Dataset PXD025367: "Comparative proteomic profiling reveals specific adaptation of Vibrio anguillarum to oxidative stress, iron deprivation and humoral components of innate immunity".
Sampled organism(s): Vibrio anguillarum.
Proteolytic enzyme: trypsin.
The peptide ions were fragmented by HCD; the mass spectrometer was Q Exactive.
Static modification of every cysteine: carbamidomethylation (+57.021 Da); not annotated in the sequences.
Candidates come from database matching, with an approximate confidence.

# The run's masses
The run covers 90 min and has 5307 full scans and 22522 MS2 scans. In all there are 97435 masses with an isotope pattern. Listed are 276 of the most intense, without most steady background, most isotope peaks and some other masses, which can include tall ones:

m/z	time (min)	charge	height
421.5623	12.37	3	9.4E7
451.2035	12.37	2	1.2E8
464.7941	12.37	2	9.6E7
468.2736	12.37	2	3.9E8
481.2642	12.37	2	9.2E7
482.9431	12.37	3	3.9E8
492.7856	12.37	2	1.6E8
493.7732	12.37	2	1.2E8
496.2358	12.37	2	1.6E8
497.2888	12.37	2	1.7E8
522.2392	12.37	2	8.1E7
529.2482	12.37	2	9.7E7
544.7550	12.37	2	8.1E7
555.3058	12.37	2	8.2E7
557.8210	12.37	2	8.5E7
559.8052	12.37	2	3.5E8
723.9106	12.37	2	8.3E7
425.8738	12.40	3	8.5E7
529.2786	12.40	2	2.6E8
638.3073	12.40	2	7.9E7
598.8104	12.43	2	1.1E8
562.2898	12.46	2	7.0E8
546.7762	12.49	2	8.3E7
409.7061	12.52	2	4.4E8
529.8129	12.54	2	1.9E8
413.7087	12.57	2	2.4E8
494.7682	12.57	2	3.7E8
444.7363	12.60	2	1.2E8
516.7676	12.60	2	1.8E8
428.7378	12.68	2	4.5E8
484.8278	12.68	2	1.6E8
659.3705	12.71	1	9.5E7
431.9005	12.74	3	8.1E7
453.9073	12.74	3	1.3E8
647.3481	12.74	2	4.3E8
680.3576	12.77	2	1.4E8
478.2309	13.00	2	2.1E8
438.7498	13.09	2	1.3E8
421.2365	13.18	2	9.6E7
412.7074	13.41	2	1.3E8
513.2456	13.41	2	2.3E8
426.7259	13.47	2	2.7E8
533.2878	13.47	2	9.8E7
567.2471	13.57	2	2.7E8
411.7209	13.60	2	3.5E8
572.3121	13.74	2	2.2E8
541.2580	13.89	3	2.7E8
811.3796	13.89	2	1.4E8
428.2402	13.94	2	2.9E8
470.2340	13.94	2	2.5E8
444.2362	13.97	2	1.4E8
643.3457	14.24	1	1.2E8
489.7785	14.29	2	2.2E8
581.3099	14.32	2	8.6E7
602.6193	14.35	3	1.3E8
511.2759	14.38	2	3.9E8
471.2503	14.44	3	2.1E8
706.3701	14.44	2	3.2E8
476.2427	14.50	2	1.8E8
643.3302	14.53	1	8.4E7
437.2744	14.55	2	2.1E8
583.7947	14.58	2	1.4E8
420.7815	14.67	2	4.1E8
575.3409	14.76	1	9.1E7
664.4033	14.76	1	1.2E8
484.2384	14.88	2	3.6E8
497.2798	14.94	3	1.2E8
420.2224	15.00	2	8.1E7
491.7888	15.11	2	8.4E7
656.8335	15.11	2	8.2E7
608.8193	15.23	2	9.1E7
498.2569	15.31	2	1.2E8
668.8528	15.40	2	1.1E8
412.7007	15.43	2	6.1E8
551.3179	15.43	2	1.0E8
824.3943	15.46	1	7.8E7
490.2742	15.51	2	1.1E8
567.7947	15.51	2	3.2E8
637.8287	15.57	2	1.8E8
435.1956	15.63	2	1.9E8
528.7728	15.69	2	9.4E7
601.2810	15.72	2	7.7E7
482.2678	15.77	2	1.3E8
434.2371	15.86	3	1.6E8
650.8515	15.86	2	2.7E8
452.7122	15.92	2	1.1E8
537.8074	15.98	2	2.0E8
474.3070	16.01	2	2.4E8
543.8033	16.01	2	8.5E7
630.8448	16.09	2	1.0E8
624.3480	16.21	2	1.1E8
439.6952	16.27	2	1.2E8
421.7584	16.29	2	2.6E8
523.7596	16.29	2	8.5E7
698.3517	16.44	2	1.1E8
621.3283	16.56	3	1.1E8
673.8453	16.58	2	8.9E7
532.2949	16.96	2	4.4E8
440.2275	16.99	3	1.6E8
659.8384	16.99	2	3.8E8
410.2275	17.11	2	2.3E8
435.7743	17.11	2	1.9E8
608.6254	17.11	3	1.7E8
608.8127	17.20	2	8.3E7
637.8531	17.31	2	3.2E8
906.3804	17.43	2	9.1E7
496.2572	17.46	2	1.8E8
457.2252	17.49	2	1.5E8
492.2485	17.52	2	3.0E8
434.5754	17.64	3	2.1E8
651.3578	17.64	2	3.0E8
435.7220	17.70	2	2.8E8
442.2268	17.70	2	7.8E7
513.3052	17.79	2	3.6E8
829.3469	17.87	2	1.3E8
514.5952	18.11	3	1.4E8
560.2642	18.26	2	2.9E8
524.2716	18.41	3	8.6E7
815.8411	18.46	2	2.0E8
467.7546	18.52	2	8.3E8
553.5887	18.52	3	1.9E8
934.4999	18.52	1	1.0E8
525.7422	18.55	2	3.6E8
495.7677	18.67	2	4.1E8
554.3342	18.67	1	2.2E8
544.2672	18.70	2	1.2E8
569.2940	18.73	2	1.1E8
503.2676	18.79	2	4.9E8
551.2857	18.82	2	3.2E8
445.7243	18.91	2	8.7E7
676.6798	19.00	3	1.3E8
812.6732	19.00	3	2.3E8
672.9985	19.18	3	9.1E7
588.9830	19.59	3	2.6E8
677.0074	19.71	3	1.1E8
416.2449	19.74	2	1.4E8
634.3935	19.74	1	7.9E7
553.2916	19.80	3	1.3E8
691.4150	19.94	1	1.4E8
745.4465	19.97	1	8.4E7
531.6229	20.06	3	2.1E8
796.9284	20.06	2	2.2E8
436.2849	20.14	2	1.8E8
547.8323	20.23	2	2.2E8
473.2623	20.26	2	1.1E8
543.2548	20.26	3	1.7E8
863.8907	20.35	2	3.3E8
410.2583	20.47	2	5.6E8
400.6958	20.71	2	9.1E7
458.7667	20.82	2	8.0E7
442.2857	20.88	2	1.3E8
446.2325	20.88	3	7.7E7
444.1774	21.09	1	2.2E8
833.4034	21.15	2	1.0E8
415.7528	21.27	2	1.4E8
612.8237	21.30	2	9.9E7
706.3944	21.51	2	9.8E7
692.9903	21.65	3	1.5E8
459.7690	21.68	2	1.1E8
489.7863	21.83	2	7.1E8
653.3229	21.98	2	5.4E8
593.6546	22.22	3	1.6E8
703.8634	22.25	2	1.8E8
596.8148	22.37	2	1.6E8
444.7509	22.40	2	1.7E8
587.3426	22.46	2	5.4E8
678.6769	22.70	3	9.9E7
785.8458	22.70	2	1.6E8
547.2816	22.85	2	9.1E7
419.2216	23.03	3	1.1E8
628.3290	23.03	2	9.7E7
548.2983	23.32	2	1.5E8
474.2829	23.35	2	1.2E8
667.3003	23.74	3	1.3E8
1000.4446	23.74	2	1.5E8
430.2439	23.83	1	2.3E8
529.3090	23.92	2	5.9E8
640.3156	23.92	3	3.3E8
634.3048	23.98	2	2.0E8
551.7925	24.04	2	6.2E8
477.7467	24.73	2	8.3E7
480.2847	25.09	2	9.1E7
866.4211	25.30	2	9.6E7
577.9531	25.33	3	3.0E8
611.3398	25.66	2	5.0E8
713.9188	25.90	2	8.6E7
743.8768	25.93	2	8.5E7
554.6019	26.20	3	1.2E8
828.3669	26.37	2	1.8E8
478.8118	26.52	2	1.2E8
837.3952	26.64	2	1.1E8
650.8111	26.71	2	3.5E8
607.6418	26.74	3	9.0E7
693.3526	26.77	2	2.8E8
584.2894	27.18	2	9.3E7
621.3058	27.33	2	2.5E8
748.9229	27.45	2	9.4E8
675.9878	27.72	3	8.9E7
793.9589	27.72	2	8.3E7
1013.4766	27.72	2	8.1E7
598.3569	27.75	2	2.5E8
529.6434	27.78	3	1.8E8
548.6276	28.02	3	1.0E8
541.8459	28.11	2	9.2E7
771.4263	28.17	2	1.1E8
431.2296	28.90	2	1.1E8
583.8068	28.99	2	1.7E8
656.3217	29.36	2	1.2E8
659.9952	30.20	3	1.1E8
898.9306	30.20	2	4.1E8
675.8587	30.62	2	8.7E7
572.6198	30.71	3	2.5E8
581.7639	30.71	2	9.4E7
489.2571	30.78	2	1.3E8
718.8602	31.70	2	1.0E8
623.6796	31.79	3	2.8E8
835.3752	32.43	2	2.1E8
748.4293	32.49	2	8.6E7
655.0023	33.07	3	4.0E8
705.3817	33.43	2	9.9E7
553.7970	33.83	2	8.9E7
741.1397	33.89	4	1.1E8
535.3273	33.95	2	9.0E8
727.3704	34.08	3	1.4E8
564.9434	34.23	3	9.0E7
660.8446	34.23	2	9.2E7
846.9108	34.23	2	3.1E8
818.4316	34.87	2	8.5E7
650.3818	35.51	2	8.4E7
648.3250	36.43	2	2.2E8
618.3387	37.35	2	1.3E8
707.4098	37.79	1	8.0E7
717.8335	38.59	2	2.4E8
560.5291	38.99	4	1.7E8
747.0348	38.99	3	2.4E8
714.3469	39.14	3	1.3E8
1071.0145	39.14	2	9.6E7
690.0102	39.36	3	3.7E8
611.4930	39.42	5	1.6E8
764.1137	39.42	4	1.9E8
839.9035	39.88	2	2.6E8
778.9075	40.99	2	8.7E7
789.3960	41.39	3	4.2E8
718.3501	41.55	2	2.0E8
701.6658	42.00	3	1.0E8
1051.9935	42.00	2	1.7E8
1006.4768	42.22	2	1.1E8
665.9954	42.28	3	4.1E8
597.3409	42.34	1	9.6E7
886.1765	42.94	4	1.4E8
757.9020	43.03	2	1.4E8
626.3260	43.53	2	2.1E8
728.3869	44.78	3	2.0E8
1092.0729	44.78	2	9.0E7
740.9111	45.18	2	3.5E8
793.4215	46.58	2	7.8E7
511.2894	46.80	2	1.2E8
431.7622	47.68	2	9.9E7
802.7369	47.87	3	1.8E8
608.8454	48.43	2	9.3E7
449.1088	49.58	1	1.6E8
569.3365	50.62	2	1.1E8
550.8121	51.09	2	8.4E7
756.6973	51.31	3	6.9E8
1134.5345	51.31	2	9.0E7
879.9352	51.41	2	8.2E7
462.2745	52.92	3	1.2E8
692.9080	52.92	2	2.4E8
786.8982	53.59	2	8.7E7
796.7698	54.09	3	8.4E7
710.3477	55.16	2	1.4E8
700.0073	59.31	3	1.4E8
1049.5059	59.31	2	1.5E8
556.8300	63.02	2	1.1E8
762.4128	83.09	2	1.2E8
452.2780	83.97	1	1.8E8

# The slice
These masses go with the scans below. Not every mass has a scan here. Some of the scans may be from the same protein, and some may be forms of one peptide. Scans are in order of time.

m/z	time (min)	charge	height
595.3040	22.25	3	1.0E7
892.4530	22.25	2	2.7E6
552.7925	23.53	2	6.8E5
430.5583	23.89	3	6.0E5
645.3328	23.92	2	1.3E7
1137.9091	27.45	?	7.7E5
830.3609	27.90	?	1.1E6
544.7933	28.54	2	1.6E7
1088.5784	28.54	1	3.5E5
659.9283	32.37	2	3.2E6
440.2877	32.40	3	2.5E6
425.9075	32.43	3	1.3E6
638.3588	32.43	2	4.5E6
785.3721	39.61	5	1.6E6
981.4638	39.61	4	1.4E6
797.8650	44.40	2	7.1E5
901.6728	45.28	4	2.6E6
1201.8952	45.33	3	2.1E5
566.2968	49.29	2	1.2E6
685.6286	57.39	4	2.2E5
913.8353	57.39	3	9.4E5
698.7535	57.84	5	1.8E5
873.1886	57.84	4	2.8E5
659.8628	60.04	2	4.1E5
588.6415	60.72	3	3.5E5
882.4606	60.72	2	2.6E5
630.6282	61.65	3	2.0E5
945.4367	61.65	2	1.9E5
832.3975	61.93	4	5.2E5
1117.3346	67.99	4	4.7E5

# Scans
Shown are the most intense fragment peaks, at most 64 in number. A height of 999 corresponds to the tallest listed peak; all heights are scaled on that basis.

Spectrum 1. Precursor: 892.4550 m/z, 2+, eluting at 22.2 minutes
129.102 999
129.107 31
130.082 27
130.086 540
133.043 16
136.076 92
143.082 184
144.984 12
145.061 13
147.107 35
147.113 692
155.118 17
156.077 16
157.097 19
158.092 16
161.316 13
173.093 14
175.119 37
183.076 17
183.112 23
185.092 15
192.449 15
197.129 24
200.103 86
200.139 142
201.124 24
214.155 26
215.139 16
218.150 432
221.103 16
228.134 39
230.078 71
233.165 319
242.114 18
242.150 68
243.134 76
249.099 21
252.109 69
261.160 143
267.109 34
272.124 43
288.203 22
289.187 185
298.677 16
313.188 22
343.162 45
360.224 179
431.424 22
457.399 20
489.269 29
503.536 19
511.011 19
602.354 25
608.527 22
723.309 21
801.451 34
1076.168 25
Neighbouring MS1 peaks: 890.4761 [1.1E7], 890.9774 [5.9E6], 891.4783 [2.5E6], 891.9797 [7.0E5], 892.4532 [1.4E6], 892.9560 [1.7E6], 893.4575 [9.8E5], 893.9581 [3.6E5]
Best match: FLNDEHNIAQIEAAAK
Conf.: 0.99
Source protein: Phosphoheptose isomerase (lpcA, A0A191W5M0)
Annotated peaks: 129.102 = y1-H2O, 147.113 = y1, 130.086 = y1-NH3, 218.150 = y2, 233.165 = a2, 289.187 = y3, 143.082 = int(AA), 360.224 = y4, 261.160 = b2, 200.139 = y2-H2O, 200.103 = int(AQ), 243.134 = int(IE), 230.078 = int(ND), 252.109 = int(HN), 242.150 = int(QI), 343.162 = int(LND), 272.124 = int(EAA), 228.134 = int(LN), 801.451 = y8, 267.109 = int(EH), 489.269 = y5, 214.155 = int(QI-CO), 602.354 = y6, 201.124 = y2-NH3, 313.188 = int(IAQ), 249.099 = int(EH-H2O), 215.139 = int(IE-CO)

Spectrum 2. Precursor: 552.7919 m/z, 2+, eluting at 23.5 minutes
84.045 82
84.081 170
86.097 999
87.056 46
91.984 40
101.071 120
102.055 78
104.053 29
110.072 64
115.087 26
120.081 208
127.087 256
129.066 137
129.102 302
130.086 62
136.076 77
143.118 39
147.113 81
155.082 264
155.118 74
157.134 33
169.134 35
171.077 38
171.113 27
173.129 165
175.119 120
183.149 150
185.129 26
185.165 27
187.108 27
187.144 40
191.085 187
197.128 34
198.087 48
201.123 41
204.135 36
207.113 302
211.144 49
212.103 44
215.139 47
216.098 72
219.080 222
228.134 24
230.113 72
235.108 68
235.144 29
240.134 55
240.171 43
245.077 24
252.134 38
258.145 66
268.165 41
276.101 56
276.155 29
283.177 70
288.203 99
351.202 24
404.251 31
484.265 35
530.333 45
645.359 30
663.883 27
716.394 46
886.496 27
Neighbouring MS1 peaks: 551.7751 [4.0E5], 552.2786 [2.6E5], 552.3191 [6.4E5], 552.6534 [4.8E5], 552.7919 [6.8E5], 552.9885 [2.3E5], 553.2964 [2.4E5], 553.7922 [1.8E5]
Best match: M[Oxidation]AGLADIEIR
Conf.: 0.99
Source protein: Phosphoheptose isomerase (lpcA, A0A191W5M0)
Annotated peaks: 86.097 = imm L/I, 155.082 = b2-CH4SO, 219.080 = b2, 191.085 = a2, 175.119 = y1, 288.203 = y2, 84.045 = imm E-H2O, 102.055 = imm E, 276.101 = b3, 716.394 = y6, 530.333 = y4, 212.103 = b3-CH4SO, 645.359 = y5, 104.053 = imm M, 886.496 = y8

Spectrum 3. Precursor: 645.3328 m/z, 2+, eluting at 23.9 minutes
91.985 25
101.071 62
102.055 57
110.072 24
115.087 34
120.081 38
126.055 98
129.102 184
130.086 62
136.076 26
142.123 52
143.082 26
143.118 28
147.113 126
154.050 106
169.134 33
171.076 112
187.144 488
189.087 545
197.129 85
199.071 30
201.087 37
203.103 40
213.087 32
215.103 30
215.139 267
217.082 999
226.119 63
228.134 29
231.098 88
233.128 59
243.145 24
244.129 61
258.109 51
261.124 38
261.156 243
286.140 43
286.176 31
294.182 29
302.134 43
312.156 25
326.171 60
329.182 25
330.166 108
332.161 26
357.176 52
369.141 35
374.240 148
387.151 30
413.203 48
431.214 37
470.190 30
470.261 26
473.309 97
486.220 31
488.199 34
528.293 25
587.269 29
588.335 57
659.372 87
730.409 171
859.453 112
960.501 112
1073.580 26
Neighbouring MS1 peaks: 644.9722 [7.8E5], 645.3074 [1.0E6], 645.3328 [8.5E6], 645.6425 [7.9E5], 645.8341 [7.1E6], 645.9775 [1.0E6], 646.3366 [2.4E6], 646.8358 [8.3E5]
Best match: SELTEAADVLNK
Conf.: 0.99
Source protein: Phosphoheptose isomerase (lpcA, A0A191W5M0)
Annotated peaks: 217.082 = b2, 189.087 = a2, 187.144 = int(LT-CO), 215.139 = int(LT), 261.156 = y2, 129.102 = y1-H2O, 730.409 = y7, 374.240 = y3, 147.113 = y1, 859.453 = y8, 960.501 = y9, 330.166 = b3, 473.309 = y4, 231.098 = int(TE), 659.372 = y6, 197.129 = int(LT-H2O), 130.086 = y1-NH3, 244.129 = y2-NH3, 102.055 = imm E, 588.335 = y5, 357.176 = int(AADV), 258.109 = int(AAD), 413.203 = b4-H2O, 286.140 = int(ADV), 302.134 = int(TEA), 203.103 = int(TE-CO), 431.214 = b4, 201.087 = int(EA), 115.087 = int(AA-CO), 213.087 = int(TE-H2O), 215.103 = int(DV), 387.151 = int(EAAD), 199.071 = b2-H2O, 228.134 = int(LN), 143.082 = int(AA), 1073.580 = y10, 528.293 = y10-H2O++, 312.156 = b3-H2O, 243.145 = y2-H2O

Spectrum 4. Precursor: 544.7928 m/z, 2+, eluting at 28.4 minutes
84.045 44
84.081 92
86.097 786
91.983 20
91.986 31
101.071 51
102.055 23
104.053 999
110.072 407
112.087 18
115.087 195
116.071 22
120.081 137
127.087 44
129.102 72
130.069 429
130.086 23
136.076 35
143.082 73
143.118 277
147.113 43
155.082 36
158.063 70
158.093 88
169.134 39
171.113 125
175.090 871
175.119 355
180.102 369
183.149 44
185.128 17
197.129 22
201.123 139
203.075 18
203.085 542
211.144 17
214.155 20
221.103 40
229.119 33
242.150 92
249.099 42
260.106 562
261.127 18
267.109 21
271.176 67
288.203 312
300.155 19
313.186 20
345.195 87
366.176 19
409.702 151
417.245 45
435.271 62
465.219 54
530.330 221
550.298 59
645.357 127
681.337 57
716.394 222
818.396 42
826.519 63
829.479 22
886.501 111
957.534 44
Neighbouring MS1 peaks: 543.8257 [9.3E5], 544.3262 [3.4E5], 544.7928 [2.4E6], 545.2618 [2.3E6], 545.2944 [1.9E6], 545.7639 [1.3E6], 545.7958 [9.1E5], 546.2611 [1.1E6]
Compared with scan 2, the neutral mass is about 16.00 Da lighter. Shared peaks include that scan's y1, y2, y4, y5, y6 and y8. Shifted by that mass: that scan's b2 to 203.085, b3 to 260.106.
Best match: MAGLADIEIR
Conf.: 0.99
Source protein: Phosphoheptose isomerase (lpcA, A0A191W5M0)
Annotated peaks: 104.053 = imm M, 175.090 = a2, 86.097 = imm L/I, 260.106 = b3, 203.085 = b2, 175.119 = y1, 288.203 = y2, 143.118 = int(GL-CO), 716.394 = y6, 530.330 = y4, 201.123 = int(DI-CO), 645.357 = y5, 171.113 = int(GL), 886.501 = y8, 242.150 = int(AGL), 158.093 = y1-NH3, 271.176 = y2-NH3, 417.245 = y3, 84.045 = imm E-H2O, 957.534 = y9, 229.119 = int(DI), 102.055 = imm E, 829.479 = y7, 313.186 = int(AGLA), 300.155 = int(LAD), 112.087 = imm R-NH3, 185.128 = int(LA)

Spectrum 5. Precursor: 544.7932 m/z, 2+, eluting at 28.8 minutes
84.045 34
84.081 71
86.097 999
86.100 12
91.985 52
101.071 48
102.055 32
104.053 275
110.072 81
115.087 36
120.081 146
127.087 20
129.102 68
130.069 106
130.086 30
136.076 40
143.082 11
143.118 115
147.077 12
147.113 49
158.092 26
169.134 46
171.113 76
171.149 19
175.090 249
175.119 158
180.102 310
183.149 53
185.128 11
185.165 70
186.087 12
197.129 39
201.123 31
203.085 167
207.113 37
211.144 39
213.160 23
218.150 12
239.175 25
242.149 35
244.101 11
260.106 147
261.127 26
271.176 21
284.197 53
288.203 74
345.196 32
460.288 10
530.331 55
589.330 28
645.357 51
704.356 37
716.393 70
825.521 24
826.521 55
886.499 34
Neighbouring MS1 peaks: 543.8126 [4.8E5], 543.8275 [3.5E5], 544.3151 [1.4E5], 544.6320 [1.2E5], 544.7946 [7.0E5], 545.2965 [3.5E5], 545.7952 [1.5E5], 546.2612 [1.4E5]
Same precursor as scan 4 and at about the same time. Shared peaks include that scan's b2, b3, y1, y2, y4, y5, y6 and y8.
Best match: MAGLADIEIR
Conf.: 0.99
Source protein: Phosphoheptose isomerase (lpcA, A0A191W5M0)
Annotated peaks: 86.097 = imm L/I, 104.053 = imm M, 175.090 = a2, 203.085 = b2, 175.119 = y1, 260.106 = b3, 143.118 = int(GL-CO), 171.113 = int(GL), 288.203 = y2, 716.393 = y6, 530.331 = y4, 645.357 = y5, 242.149 = int(AGL), 84.045 = imm E-H2O, 886.499 = y8, 102.055 = imm E, 158.092 = y1-NH3, 271.176 = y2-NH3, 185.128 = int(LA)

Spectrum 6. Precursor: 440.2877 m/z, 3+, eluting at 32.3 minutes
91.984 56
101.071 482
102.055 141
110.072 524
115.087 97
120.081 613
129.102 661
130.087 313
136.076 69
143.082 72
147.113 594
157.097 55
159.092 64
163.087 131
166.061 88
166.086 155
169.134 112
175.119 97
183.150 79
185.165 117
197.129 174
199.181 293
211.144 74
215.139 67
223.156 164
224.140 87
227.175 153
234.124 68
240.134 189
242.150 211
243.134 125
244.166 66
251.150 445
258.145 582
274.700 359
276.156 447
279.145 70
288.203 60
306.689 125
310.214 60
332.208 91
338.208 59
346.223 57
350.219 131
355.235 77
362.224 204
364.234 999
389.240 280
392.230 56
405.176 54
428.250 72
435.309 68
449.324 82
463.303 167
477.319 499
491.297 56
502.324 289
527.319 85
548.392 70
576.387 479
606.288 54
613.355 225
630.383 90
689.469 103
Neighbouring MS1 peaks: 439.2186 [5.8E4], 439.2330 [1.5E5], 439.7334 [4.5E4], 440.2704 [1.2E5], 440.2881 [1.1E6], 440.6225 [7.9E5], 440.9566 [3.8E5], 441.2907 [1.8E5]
Best match: IIHIVIQLIEK
Conf.: 0.99
Source protein: Phosphoheptose isomerase (lpcA, A0A191W5M0)
Annotated peaks: 364.234 = b3, 129.102 = y1-H2O, 147.113 = y1, 258.145 = y2-H2O, 110.072 = imm H, 477.319 = b4, 101.071 = imm Q, 576.387 = b5, 276.156 = y2, 251.150 = int(IH), 130.087 = y1-NH3, 199.181 = a2, 502.324 = y4, 389.240 = y3, 613.355 = y5-NH3, 242.150 = int(IQ), 463.303 = int(IHIV), 223.156 = int(IH-CO), 227.175 = b2, 102.055 = imm E, 350.219 = int(HIV), 306.689 = y5-H2O++, 243.134 = int(IE), 689.469 = b6, 630.383 = y5, 449.324 = a4, 355.235 = int(IQL), 548.392 = a5, 215.139 = int(IE-CO), 346.223 = b3-H2O

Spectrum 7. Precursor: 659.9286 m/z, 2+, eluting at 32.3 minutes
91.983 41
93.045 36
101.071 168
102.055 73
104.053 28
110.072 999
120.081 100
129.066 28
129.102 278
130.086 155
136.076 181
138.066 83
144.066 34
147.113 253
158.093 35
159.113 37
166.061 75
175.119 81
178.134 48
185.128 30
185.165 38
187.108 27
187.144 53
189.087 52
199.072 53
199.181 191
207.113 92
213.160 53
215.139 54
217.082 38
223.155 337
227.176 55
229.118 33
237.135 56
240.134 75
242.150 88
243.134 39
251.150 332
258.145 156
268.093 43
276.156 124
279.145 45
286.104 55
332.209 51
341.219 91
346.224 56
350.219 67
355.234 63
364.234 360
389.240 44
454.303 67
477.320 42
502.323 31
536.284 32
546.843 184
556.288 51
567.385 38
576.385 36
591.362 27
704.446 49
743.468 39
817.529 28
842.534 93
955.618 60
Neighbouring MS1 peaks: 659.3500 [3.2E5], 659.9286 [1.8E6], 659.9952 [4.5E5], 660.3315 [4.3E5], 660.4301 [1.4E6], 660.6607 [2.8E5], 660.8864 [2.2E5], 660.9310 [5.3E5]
Same neutral mass as scan 6, at another charge and at about the same time. The peaks in common include that scan's b2, b3, b4, b5, y1, y2, y3 and y4.
Best match: IIHIVIQLIEK
Conf.: 0.99
Source protein: Phosphoheptose isomerase (lpcA, A0A191W5M0)
Annotated peaks: 110.072 = imm H, 364.234 = b3, 223.155 = int(IH-CO), 251.150 = int(IH), 129.102 = y1-H2O, 147.113 = y1, 199.181 = a2, 546.843 = y9++, 101.071 = imm Q, 258.145 = y2-H2O, 130.086 = y1-NH3, 276.156 = y2, 842.534 = y7, 341.219 = int(VIQ), 242.150 = int(IQ), 102.055 = imm E, 350.219 = int(HIV), 454.303 = int(IVIQ), 355.234 = int(IQL), 955.618 = y8, 346.224 = b3-H2O, 227.176 = b2, 215.139 = int(IE-CO), 213.160 = int(IV), 389.240 = y3, 477.320 = b4, 743.468 = y6, 243.134 = int(IE), 185.165 = int(IV-CO), 576.385 = b5, 502.323 = y4, 817.529 = b7

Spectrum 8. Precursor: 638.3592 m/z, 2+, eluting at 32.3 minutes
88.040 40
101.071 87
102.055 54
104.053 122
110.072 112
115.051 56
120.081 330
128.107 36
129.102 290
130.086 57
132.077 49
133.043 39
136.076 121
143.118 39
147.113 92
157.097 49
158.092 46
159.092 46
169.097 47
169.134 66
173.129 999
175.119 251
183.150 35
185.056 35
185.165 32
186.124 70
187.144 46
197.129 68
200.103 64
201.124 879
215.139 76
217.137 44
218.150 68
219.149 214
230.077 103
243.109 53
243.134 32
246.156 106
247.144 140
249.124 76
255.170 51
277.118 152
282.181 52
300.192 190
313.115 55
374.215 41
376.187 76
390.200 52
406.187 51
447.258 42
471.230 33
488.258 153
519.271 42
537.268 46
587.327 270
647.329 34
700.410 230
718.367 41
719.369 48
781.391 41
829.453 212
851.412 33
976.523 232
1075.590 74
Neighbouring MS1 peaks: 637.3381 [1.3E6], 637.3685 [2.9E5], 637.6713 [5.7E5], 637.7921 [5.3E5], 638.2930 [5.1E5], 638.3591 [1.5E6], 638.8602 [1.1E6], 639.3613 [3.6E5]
Best match: SIVFEIVNQAR
Conf.: 0.99
Source protein: Pole-localizer protein TmaR (tmaR, A0A191W8A8)
Annotated peaks: 173.129 = a2, 201.124 = b2, 120.081 = imm F, 587.327 = y5, 175.119 = y1, 976.523 = y8, 700.410 = y6, 219.149 = int(VF-CO), 829.453 = y7, 300.192 = b3, 488.258 = y4, 277.118 = int(FE), 247.144 = int(VF), 246.156 = y2, 101.071 = imm Q, 215.139 = int(EI-CO), 376.187 = int(VFE), 249.124 = int(FE-CO), 1075.590 = y9, 200.103 = int(QA), 102.055 = imm E, 243.109 = int(NQ), 390.200 = int(FEI), 282.181 = b3-H2O, 158.092 = y1-NH3, 447.258 = b4, 374.215 = y3, 471.230 = y4-NH3, 243.134 = int(EI)

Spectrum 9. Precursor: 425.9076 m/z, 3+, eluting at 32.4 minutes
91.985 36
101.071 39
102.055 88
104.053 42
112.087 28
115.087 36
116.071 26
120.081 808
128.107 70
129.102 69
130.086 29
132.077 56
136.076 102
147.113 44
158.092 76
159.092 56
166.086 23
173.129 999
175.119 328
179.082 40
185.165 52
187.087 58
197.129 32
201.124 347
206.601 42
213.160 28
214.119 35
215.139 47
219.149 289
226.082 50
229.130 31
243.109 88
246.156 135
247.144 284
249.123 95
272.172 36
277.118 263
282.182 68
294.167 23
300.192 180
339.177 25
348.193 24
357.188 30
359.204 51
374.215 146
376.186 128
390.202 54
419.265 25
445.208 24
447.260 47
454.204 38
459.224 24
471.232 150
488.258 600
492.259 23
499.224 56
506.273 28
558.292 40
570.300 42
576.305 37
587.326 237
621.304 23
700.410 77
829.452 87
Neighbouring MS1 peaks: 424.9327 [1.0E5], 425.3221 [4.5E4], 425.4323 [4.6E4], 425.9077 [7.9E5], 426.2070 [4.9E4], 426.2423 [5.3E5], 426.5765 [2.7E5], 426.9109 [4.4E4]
Same neutral mass as scan 8, at another charge and at about the same time. Recurring here: scan 8's b4, y1, y2, y3, y4, y5, y6 and y7.
Best match: SIVFEIVNQAR
Conf.: 0.99
Source protein: Pole-localizer protein TmaR (tmaR, A0A191W8A8)
Annotated peaks: 173.129 = a2, 120.081 = imm F, 488.258 = y4, 201.124 = b2, 175.119 = y1, 219.149 = int(VF-CO), 247.144 = int(VF), 277.118 = int(FE), 587.326 = y5, 300.192 = b3, 471.232 = y4-NH3, 374.215 = y3, 246.156 = y2, 376.186 = int(VFE), 249.123 = int(FE-CO), 102.055 = imm E, 243.109 = int(NQ), 829.452 = y7, 700.410 = y6, 158.092 = y1-NH3, 282.182 = b3-H2O, 390.202 = int(FEI), 185.165 = int(IV-CO), 359.204 = y9+++, 447.260 = b4, 570.300 = y5-NH3, 558.292 = b5-H2O, 101.071 = imm Q, 576.305 = b5, 214.119 = int(VN), 229.130 = y2-NH3, 357.188 = y3-NH3, 213.160 = int(IV), 112.087 = imm R-NH3, 419.265 = a4, 294.167 = y5++

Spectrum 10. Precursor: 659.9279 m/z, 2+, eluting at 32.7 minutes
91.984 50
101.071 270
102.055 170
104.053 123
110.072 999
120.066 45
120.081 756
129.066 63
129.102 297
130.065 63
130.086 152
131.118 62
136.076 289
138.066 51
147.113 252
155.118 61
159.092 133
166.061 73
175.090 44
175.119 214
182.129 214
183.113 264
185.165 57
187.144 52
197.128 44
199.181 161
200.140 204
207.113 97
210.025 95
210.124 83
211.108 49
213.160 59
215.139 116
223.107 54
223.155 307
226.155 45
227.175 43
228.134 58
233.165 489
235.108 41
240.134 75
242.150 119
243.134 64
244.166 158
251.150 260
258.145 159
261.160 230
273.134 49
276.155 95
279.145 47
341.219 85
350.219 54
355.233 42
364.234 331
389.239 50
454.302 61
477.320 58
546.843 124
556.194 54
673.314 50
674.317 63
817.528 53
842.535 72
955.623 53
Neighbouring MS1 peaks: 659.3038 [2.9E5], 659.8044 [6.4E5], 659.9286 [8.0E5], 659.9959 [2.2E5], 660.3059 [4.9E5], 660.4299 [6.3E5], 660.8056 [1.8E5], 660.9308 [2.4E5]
The same neutral mass as scan 6, in a different charge state and at about the same time. Recurring here: that scan's b2, b3, b4, y1, y2 and y3.
Best match: IIHIVIQLIEK
Conf.: 0.99
Source protein: Phosphoheptose isomerase (lpcA, A0A191W5M0)
Annotated peaks: 110.072 = imm H, 364.234 = b3, 129.102 = y1-H2O, 101.071 = imm Q, 147.113 = y1, 102.055 = imm E, 199.181 = a2, 258.145 = y2-H2O, 130.086 = y1-NH3, 546.843 = y9++, 276.155 = y2, 341.219 = int(VIQ), 842.535 = y7, 454.302 = int(IVIQ), 477.320 = b4, 350.219 = int(HIV), 955.623 = y8, 817.528 = b7, 389.239 = y3, 227.175 = b2, 355.233 = int(IQL)

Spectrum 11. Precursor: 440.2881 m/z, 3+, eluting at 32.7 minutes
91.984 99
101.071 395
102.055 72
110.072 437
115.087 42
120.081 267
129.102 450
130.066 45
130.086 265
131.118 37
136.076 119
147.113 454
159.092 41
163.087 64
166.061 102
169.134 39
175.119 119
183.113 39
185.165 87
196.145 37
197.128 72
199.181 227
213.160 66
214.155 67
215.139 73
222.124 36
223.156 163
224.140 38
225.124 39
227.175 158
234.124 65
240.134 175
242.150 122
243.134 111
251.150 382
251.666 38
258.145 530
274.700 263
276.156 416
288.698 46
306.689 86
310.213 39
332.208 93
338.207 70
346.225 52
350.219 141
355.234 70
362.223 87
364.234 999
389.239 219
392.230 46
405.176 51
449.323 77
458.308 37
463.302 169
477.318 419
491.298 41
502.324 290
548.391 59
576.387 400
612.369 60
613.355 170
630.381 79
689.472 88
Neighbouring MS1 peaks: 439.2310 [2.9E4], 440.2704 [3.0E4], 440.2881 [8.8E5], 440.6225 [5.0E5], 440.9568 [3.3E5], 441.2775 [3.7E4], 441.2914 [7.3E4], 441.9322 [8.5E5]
Same neutral mass as scan 7, at another charge and at about the same time. The peaks in common include that scan's b2, b3, b4, b5, y1, y2, y3 and y4.
Best match: IIHIVIQLIEK
Conf.: 0.99
Source protein: Phosphoheptose isomerase (lpcA, A0A191W5M0)
Annotated peaks: 364.234 = b3, 258.145 = y2-H2O, 147.113 = y1, 129.102 = y1-H2O, 110.072 = imm H, 477.318 = b4, 276.156 = y2, 576.387 = b5, 101.071 = imm Q, 251.150 = int(IH), 502.324 = y4, 130.086 = y1-NH3, 199.181 = a2, 389.239 = y3, 613.355 = y5-NH3, 463.302 = int(IHIV), 223.156 = int(IH-CO), 227.175 = b2, 350.219 = int(HIV), 242.150 = int(IQ), 243.134 = int(IE), 689.472 = b6, 185.165 = int(IV-CO), 306.689 = y5-H2O++, 630.381 = y5, 449.323 = a4, 215.139 = int(IE-CO), 102.055 = imm E, 355.234 = int(IQL), 214.155 = int(IQ-CO), 213.160 = int(IV), 612.369 = y5-H2O, 548.391 = a5, 346.225 = b3-H2O, 288.698 = b5++, 225.124 = int(IE-H2O), 251.666 = y4++

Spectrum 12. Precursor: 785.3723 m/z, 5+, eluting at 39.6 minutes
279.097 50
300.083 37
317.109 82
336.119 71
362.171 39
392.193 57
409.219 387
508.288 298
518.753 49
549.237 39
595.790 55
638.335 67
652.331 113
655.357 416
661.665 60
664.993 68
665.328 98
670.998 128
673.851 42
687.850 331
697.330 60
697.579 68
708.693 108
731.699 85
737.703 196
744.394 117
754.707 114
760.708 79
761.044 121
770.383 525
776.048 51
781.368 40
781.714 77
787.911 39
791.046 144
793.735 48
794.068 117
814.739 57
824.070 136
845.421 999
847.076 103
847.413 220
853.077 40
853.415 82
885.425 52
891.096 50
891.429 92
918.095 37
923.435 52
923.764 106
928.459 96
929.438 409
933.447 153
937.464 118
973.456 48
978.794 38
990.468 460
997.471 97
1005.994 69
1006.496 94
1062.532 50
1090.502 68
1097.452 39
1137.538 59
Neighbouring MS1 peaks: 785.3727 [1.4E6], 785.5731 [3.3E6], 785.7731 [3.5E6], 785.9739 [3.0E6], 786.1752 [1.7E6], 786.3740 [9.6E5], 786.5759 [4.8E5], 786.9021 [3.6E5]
Best match: YRENRPGYPGIAISDPSHLSCVSNDFGYDFVFSR
Conf.: 0.99
Source protein: Phosphoheptose isomerase (lpcA, A0A191W5M0)
Annotated peaks: 845.421 = b15++, 770.383 = y6, 990.468 = y8, 655.357 = y5, 929.438 = b25+++, 409.219 = y3, 687.850 = b12++, 508.288 = y4, 737.703 = b20+++, 933.447 = y7, 791.046 = b21+++, 824.070 = b22+++, 670.998 = b18+++, 937.464 = b17++, 744.394 = b13++, 652.331 = b11++, 708.693 = b19+++, 997.471 = b27+++, 928.459 = b17-H2O++, 1006.496 = b18++ iso1, 891.429 = b24+++ iso1, 317.109 = int(SND), 853.415 = b23+++ iso1, 336.119 = int(GYD), 1005.994 = b18++, 638.335 = y5-NH3, 1137.538 = y9, 392.193 = y3-NH3, 595.790 = b10++, 279.097 = int(YD), 891.096 = b24+++, 1062.532 = b19++, 518.753 = b8++, 853.077 = b23+++, 787.911 = b14++, 362.171 = int(DFV)

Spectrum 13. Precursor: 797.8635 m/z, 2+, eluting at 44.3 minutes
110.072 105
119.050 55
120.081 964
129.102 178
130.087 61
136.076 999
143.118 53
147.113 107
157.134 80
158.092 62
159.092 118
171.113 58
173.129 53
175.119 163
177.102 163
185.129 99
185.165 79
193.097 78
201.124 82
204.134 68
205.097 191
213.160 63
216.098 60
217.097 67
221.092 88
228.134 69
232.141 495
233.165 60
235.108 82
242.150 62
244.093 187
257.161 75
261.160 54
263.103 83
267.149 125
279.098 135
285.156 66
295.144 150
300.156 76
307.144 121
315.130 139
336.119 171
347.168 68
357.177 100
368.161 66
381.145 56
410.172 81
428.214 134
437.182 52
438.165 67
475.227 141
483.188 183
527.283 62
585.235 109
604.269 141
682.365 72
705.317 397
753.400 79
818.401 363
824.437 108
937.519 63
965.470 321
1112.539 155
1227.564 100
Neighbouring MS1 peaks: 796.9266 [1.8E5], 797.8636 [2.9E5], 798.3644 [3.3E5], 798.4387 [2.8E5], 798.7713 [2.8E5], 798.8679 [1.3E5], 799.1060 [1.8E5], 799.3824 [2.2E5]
Best match: FGYDFFLTEQDGR
Conf.: 0.99
Source protein: Metalloprotease TldD (tldD, A0A191W190)
Annotated peaks: 136.076 = imm Y, 120.081 = imm F, 232.141 = y2, 705.317 = y6, 818.401 = y7, 965.470 = y8, 205.097 = b2, 244.093 = int(QD), 483.188 = b4, 336.119 = int(GYD), 177.102 = a2, 175.119 = y1, 1112.539 = y9, 295.144 = int(FF), 475.227 = y4, 604.269 = y5, 279.098 = int(YD), 267.149 = int(FF-CO), 1227.564 = y10, 221.092 = int(GY), 263.103 = int(DF), 235.108 = int(DF-CO), 410.172 = int(DFF), 193.097 = int(GY-CO), 347.168 = y3, 368.161 = b3, 158.092 = y1-NH3, 216.098 = int(QD-CO), 233.165 = int(FL-CO), 261.160 = int(FL)

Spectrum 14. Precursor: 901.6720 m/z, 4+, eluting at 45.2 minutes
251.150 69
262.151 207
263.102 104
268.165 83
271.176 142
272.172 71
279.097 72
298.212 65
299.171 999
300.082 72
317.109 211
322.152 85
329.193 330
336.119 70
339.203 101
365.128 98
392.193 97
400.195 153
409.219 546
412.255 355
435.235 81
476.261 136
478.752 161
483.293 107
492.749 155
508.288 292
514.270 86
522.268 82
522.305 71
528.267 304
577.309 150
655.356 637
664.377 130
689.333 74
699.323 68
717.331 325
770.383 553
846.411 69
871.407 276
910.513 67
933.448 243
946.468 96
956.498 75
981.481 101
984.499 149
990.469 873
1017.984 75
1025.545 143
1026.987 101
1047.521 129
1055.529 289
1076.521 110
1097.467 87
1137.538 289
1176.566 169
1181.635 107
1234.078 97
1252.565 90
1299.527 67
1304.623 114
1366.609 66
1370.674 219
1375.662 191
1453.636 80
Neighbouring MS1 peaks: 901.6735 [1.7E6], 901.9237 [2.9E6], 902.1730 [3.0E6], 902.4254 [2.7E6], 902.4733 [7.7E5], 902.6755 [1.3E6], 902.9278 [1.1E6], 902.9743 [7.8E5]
Relative to scan 12, this peptide measures about 319.17 Da lighter. Shared peaks include scan 12's y3, y4, y5, y6, y7, y8 and y9. Moved by the same mass, divided by the ion's charge: that scan's b11++ to 492.749 (b9++ here), b12++ to 528.267 (b10++ here), b18++ to 846.411 (b16++ here).
Best match: ENRPGYPGIAISDPSHLSCVSNDFGYDFVFSR
Conf.: 0.99
Source protein: Phosphoheptose isomerase (lpcA, A0A191W5M0)
Annotated peaks: 990.469 = y8, 655.356 = y5, 770.383 = y6, 409.219 = y3, 717.331 = b6, 528.267 = b10++, 508.288 = y4, 1055.529 = b10, 1137.538 = y9, 871.407 = b8, 933.448 = y7, 1370.674 = b13, 317.109 = int(SND), 262.151 = y2, 1176.566 = b22++, 492.749 = b9++, 400.195 = b3, 984.499 = b9, 263.102 = int(DF), 339.203 = int(PGIA), 1234.078 = b23++, 392.193 = y3-NH3, 946.468 = b18++, 1252.565 = y10, 322.152 = int(PSH), 268.165 = int(PGI), 522.268 = int(PSHLS), 435.235 = int(PSHL), 1453.636 = y12, 956.498 = a9, 689.333 = a6, 279.097 = int(YD), 336.119 = int(GYD), 251.150 = int(HL), 846.411 = b16++, 699.323 = b6-H2O, 1366.609 = y11, 298.212 = int(IAI)
Probable second peptide in the scan: FGCEQGVDFVAASFIR, 2+, precursor 901.93. Ions: 365.128 = b3, 522.305 = y4, 664.377 = y6, 910.513 = y8, 1025.545 = y9, 1181.635 = y11

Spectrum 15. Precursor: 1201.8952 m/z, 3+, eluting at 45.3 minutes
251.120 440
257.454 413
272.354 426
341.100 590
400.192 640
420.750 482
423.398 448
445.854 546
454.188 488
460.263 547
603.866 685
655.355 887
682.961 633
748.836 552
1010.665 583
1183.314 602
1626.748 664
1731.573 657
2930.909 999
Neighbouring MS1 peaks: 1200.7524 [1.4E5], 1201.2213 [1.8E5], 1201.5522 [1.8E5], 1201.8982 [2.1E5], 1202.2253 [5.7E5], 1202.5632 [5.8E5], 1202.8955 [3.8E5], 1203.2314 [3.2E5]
Best match: ENRPGYPGIAISDPSHLSCVSNDFGYDFVFSR
Conf.: 0.60
Source protein: Phosphoheptose isomerase (lpcA, A0A191W5M0), if the peptide is right
Annotated peaks: 655.355 = y5, 400.192 = b3

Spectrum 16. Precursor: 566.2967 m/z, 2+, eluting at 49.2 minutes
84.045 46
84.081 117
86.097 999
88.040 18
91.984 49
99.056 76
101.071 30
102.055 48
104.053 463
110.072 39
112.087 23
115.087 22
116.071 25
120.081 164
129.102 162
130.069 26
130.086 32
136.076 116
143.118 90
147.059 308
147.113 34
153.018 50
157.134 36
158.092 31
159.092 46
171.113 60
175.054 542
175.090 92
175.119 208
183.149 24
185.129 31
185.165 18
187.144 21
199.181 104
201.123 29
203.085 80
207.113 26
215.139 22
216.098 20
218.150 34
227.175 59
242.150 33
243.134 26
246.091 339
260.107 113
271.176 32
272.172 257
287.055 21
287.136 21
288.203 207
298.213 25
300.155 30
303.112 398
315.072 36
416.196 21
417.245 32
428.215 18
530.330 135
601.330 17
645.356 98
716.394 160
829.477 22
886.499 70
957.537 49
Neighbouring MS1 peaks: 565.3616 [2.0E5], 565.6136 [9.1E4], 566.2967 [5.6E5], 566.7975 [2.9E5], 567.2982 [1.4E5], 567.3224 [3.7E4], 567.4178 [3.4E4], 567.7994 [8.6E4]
Against scan 5, the neutral mass is about 43.01 Da heavier. Recurring here: that scan's y1, y2, y4, y5, y6 and y8. Moved by the same mass: that scan's b2 to 246.091, b3 to 303.112.
Best match: [Carbamyl]-MAGLADIEIR
Conf.: 0.90
Source protein: Phosphoheptose isomerase (lpcA, A0A191W5M0)
Annotated peaks: 86.097 = imm L/I, 175.054 = b1, 104.053 = imm M, 303.112 = b3, 246.091 = b2, 147.059 = a1, 175.119 = y1, 288.203 = y2, 716.394 = y6, 530.330 = y4, 645.356 = y5, 143.118 = int(GL-CO), 886.499 = y8, 171.113 = int(GL), 957.537 = y9, 102.055 = imm E, 84.045 = imm E-H2O, 157.134 = int(LA-CO), 242.150 = int(AGL), 417.245 = y3, 271.176 = y2-NH3, 158.092 = y1-NH3, 185.129 = int(LA), 300.155 = int(LAD), 243.134 = int(IE), 112.087 = imm R-NH3, 215.139 = int(IE-CO), 829.477 = y7, 416.196 = b4, 88.040 = imm D

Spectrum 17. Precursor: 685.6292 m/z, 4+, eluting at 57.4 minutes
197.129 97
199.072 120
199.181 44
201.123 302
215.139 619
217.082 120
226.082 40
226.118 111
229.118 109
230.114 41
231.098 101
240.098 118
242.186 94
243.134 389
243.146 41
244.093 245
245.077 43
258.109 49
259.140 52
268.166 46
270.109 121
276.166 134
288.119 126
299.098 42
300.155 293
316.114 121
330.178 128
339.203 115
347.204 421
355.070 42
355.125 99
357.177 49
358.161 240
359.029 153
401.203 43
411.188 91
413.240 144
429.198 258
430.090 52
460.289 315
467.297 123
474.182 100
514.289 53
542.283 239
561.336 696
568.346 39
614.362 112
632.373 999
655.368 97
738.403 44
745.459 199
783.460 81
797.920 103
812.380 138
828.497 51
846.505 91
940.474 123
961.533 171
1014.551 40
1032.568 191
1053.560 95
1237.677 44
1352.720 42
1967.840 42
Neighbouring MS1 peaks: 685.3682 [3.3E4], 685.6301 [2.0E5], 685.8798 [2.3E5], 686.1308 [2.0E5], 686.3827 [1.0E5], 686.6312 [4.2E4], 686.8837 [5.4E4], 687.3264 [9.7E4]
Best match: IEDALLKPAGLTEQDIADTLATIATR
Conf.: 0.99
Source protein: Metalloprotease TldD (tldD, A0A191W190)
Annotated peaks: 632.373 = y6, 561.336 = y5, 215.139 = a2, 347.204 = y3, 243.134 = b2, 460.289 = y4, 201.123 = int(DI-CO), 300.155 = int(DAL), 429.198 = b4, 244.093 = int(QD), 358.161 = b3, 542.283 = b5, 745.459 = y7, 1032.568 = y10, 961.533 = y9, 413.240 = int(DALL), 276.166 = y2, 330.178 = y3-NH3, 288.119 = int(ADT), 270.109 = int(ADT-H2O), 316.114 = int(EDA), 199.072 = int(DT-H2O), 217.082 = int(DT), 240.098 = int(EQ-H2O), 339.203 = int(PAGL), 614.362 = y6-H2O, 226.118 = int(PAG), 229.118 = int(DI), 797.920 = b15++, 231.098 = int(TE), 474.182 = int(TEQD), 655.368 = b6, 242.186 = int(LK), 846.505 = y8, 411.188 = b4-H2O, 783.460 = b7, 514.289 = a5, 259.140 = y2-NH3, 828.497 = y8-H2O, 258.109 = int(EQ), 357.177 = int(QDI), 245.077 = int(ED), 401.203 = a4, 230.114 = int(EQ-CO), 1014.551 = y10-H2O

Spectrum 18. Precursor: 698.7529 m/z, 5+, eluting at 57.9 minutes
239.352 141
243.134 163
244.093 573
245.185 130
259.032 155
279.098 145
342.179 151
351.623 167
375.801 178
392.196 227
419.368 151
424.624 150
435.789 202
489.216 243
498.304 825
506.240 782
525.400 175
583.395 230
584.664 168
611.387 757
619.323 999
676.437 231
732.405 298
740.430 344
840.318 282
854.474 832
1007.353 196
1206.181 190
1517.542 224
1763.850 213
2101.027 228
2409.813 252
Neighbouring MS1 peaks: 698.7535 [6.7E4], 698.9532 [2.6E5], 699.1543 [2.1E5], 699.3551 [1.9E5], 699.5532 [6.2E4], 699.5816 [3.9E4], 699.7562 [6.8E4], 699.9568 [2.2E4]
Best match: RVELLENLLDYMKPDMTHEEVMAIINNMK
Conf.: 0.90
Source protein: Pole-localizer protein TmaR (tmaR, A0A191W8A8)
Annotated peaks: 619.323 = y5, 854.474 = b7, 498.304 = b4, 506.240 = y4, 611.387 = b5, 244.093 = int(EN), 740.430 = b6, 732.405 = y6, 489.216 = y4-NH3, 583.395 = a5, 392.196 = y3, 243.134 = int(EL), 342.179 = int(INN), 279.098 = int(DY)

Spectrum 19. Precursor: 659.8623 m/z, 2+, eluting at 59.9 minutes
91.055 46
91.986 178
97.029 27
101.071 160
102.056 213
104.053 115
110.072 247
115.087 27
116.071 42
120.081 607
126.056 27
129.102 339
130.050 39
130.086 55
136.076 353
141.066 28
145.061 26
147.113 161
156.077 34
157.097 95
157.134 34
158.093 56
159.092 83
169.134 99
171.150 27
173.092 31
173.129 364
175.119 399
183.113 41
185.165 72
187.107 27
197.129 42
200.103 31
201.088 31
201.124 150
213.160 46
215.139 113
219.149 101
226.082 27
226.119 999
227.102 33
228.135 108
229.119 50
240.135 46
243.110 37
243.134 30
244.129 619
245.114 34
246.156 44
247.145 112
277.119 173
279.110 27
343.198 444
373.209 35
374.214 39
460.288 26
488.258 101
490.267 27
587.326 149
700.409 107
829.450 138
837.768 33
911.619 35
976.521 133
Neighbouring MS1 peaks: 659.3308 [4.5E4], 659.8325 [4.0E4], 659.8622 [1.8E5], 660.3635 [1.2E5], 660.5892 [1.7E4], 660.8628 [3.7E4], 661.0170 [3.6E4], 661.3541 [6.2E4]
Against scan 8, this peptide measures about 43.01 Da heavier. Shared peaks include scan 8's y1, y2, y3, y4, y5, y6, y7 and y8. Shifted by that mass: that scan's b2 to 244.129, b3 to 343.198, b4 to 490.267.
Best match: [Carbamyl]-SIVFEIVNQAR
Conf.: 0.90
Source protein: Pole-localizer protein TmaR (tmaR, A0A191W8A8)
Annotated peaks: 226.119 = b2-H2O, 244.129 = b2, 120.081 = imm F, 343.198 = b3, 175.119 = y1, 102.056 = imm E, 277.119 = int(FE), 101.071 = imm Q, 587.326 = y5, 829.450 = y7, 976.521 = y8, 215.139 = int(EI-CO), 247.145 = int(VF), 700.409 = y6, 219.149 = int(VF-CO), 488.258 = y4, 185.165 = int(IV-CO), 158.093 = y1-NH3, 213.160 = int(IV), 246.156 = y2, 374.214 = y3, 243.110 = int(NQ), 200.103 = int(QA), 243.134 = int(EI), 490.267 = b4

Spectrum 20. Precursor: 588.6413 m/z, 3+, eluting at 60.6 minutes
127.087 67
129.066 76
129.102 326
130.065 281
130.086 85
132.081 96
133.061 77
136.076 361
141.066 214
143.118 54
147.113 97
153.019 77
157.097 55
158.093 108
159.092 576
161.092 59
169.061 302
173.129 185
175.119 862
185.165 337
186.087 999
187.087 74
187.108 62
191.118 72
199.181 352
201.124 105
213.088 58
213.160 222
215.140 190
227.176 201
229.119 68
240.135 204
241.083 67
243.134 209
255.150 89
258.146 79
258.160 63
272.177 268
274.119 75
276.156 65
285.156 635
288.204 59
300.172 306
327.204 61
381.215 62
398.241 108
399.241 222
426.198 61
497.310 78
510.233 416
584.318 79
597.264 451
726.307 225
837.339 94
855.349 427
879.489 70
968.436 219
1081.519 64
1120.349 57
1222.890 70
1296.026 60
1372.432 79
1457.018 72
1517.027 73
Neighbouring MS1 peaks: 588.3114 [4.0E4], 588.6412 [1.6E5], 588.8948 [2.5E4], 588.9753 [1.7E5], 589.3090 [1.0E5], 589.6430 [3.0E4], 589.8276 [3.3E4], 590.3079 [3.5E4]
Best match: ANVLVWLIEESGYDR
Conf.: 0.99
Source protein: DUF2066 domain-containing protein (EAY07_04660, A0AAW4AUR1)
Annotated peaks: 186.087 = b2, 175.119 = y1, 285.156 = b3, 159.092 = imm W, 597.264 = y5, 855.349 = y7, 510.233 = y4, 136.076 = imm Y, 199.181 = int(LI-CO), 185.165 = int(VL-CO), 300.172 = int(WL), 169.061 = b2-NH3, 272.177 = int(WL-CO), 726.307 = y6, 213.160 = int(VL), 399.241 = int(LVW), 968.436 = y8, 243.134 = int(IE), 227.176 = int(LI), 215.140 = int(IE-CO), 398.241 = b4, 158.093 = a2, 837.339 = y7-H2O, 497.310 = b5, 1081.519 = y9, 381.215 = b4-NH3, 327.204 = int(NVL)

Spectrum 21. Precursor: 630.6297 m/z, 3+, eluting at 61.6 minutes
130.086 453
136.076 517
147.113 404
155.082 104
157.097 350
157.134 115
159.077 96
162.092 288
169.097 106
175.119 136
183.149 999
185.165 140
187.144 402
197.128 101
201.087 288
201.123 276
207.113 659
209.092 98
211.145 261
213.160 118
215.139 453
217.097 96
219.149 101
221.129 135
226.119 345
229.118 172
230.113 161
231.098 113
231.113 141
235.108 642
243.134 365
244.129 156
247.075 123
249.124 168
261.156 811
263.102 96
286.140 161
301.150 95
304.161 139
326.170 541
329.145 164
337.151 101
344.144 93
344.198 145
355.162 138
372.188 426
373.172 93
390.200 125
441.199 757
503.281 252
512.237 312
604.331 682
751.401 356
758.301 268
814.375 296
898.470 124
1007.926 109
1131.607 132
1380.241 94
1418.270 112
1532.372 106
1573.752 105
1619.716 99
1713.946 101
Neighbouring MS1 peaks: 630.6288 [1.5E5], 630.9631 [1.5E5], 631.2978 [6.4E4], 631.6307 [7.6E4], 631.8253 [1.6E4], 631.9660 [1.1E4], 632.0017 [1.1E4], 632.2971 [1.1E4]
Best match: FSPIDDAMDFFTLENK
Conf.: 0.99
Source protein: DUF2066 domain-containing protein (EAY07_04660, A0AAW4AUR1)
Annotated peaks: 261.156 = y2, 441.199 = int(PIDD), 604.331 = y5, 207.113 = a2, 235.108 = b2, 326.170 = int(PID), 130.086 = y1-NH3, 372.188 = y3-H2O, 147.113 = y1, 751.401 = y6, 512.237 = int(PIDDA), 503.281 = y4, 244.129 = y2-NH3, 304.161 = a3, 390.200 = y3, 898.470 = y7, 217.097 = b2-H2O, 344.144 = int(IDD), 373.172 = y3-NH3

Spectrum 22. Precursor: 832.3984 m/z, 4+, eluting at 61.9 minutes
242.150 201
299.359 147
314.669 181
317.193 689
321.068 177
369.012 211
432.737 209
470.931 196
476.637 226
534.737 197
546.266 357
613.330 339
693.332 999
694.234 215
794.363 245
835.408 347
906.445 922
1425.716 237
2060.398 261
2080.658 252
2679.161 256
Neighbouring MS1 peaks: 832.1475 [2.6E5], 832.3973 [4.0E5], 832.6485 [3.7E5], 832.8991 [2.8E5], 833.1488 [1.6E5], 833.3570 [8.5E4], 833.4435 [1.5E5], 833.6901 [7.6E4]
Best match: unknown
Part of the spectrum fits: RVEIDESLM[Oxidation]EDDKEMLEDLIAAAFNDAAR, 4+, precursor 832.15. Ions: 317.193 = y3, 546.266 = y5, 613.330 = b5, 693.332 = y6, 835.408 = y8, 906.445 = y9

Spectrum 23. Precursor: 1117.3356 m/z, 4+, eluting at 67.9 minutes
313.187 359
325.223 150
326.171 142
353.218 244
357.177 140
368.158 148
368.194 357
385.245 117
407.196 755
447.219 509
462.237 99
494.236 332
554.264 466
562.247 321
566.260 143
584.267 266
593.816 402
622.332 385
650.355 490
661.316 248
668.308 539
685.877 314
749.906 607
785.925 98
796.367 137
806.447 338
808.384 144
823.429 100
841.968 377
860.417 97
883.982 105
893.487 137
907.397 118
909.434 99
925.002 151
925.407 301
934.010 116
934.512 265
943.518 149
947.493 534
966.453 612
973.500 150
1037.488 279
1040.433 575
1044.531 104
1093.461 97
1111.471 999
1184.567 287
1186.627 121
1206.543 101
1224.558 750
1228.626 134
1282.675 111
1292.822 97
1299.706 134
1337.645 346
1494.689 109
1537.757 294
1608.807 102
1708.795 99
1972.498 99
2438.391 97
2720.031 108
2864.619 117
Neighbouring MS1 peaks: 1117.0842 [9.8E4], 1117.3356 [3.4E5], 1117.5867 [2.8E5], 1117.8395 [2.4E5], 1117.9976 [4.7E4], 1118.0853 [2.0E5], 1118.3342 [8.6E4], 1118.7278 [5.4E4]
Best match: unknown

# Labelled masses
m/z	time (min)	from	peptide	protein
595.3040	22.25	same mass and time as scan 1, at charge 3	FLNDEHNIAQIEAAAK	lpcA
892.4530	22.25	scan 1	FLNDEHNIAQIEAAAK	lpcA
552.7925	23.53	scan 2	M[Oxidation]AGLADIEIR	lpcA
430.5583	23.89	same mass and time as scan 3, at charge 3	SELTEAADVLNK	lpcA
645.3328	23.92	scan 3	SELTEAADVLNK	lpcA
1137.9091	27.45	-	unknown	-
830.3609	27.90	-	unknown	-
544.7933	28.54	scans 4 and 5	MAGLADIEIR	lpcA
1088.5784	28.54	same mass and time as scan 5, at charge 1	MAGLADIEIR	lpcA
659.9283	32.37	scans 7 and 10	IIHIVIQLIEK	lpcA
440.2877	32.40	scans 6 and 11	IIHIVIQLIEK	lpcA
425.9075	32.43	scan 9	SIVFEIVNQAR	tmaR
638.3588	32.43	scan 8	SIVFEIVNQAR	tmaR
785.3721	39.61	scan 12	YRENRPGYPGIAISDPSHLSCVSNDFGYDFVFSR	lpcA
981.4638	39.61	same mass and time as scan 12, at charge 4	YRENRPGYPGIAISDPSHLSCVSNDFGYDFVFSR	lpcA
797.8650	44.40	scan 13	FGYDFFLTEQDGR	tldD
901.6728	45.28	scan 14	ENRPGYPGIAISDPSHLSCVSNDFGYDFVFSR	lpcA
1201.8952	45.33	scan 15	ENRPGYPGIAISDPSHLSCVSNDFGYDFVFSR (uncertain)	lpcA, if the peptide is right
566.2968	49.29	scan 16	[Carbamyl]-MAGLADIEIR	lpcA
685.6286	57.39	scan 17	IEDALLKPAGLTEQDIADTLATIATR	tldD
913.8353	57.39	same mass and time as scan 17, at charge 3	IEDALLKPAGLTEQDIADTLATIATR	tldD
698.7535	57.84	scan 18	RVELLENLLDYMKPDMTHEEVMAIINNMK	tmaR
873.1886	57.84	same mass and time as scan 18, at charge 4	RVELLENLLDYMKPDMTHEEVMAIINNMK	tmaR
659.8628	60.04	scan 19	[Carbamyl]-SIVFEIVNQAR	tmaR
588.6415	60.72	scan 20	ANVLVWLIEESGYDR	DUF2066 domain-containing protein (A0AAW4AUR1)
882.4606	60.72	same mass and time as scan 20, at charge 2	ANVLVWLIEESGYDR	DUF2066 domain-containing protein (A0AAW4AUR1)
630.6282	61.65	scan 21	FSPIDDAMDFFTLENK	DUF2066 domain-containing protein (A0AAW4AUR1)
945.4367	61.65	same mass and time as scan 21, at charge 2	FSPIDDAMDFFTLENK	DUF2066 domain-containing protein (A0AAW4AUR1)
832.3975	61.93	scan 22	unknown	-
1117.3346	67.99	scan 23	unknown	-

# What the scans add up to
- Scans 1, 2, 3, 4, 5, 6, 7, 10, 11, 12, 14 and 16: 6 peptides of Phosphoheptose isomerase (lpcA, A0A191W5M0). These scans cover residues 8-35, 70-103, 152-161 and 178-188 of its 191 residues. Scan 15 may belong here too.
- Scans 8, 9, 18 and 19: 2 peptides of Pole-localizer protein TmaR (tmaR, A0A191W8A8). These scans cover residues 2-12 and 34-62 of its 105 residues.
- Scans 13 and 17: 2 peptides of Metalloprotease TldD (tldD, A0A191W190). These scans cover residues 6-31 and 208-220 of its 481 residues.
- Scans 20 and 21: 2 peptides of DUF2066 domain-containing protein (EAY07_04660, A0AAW4AUR1). These scans cover residues 131-145 and 280-295 of its 395 residues.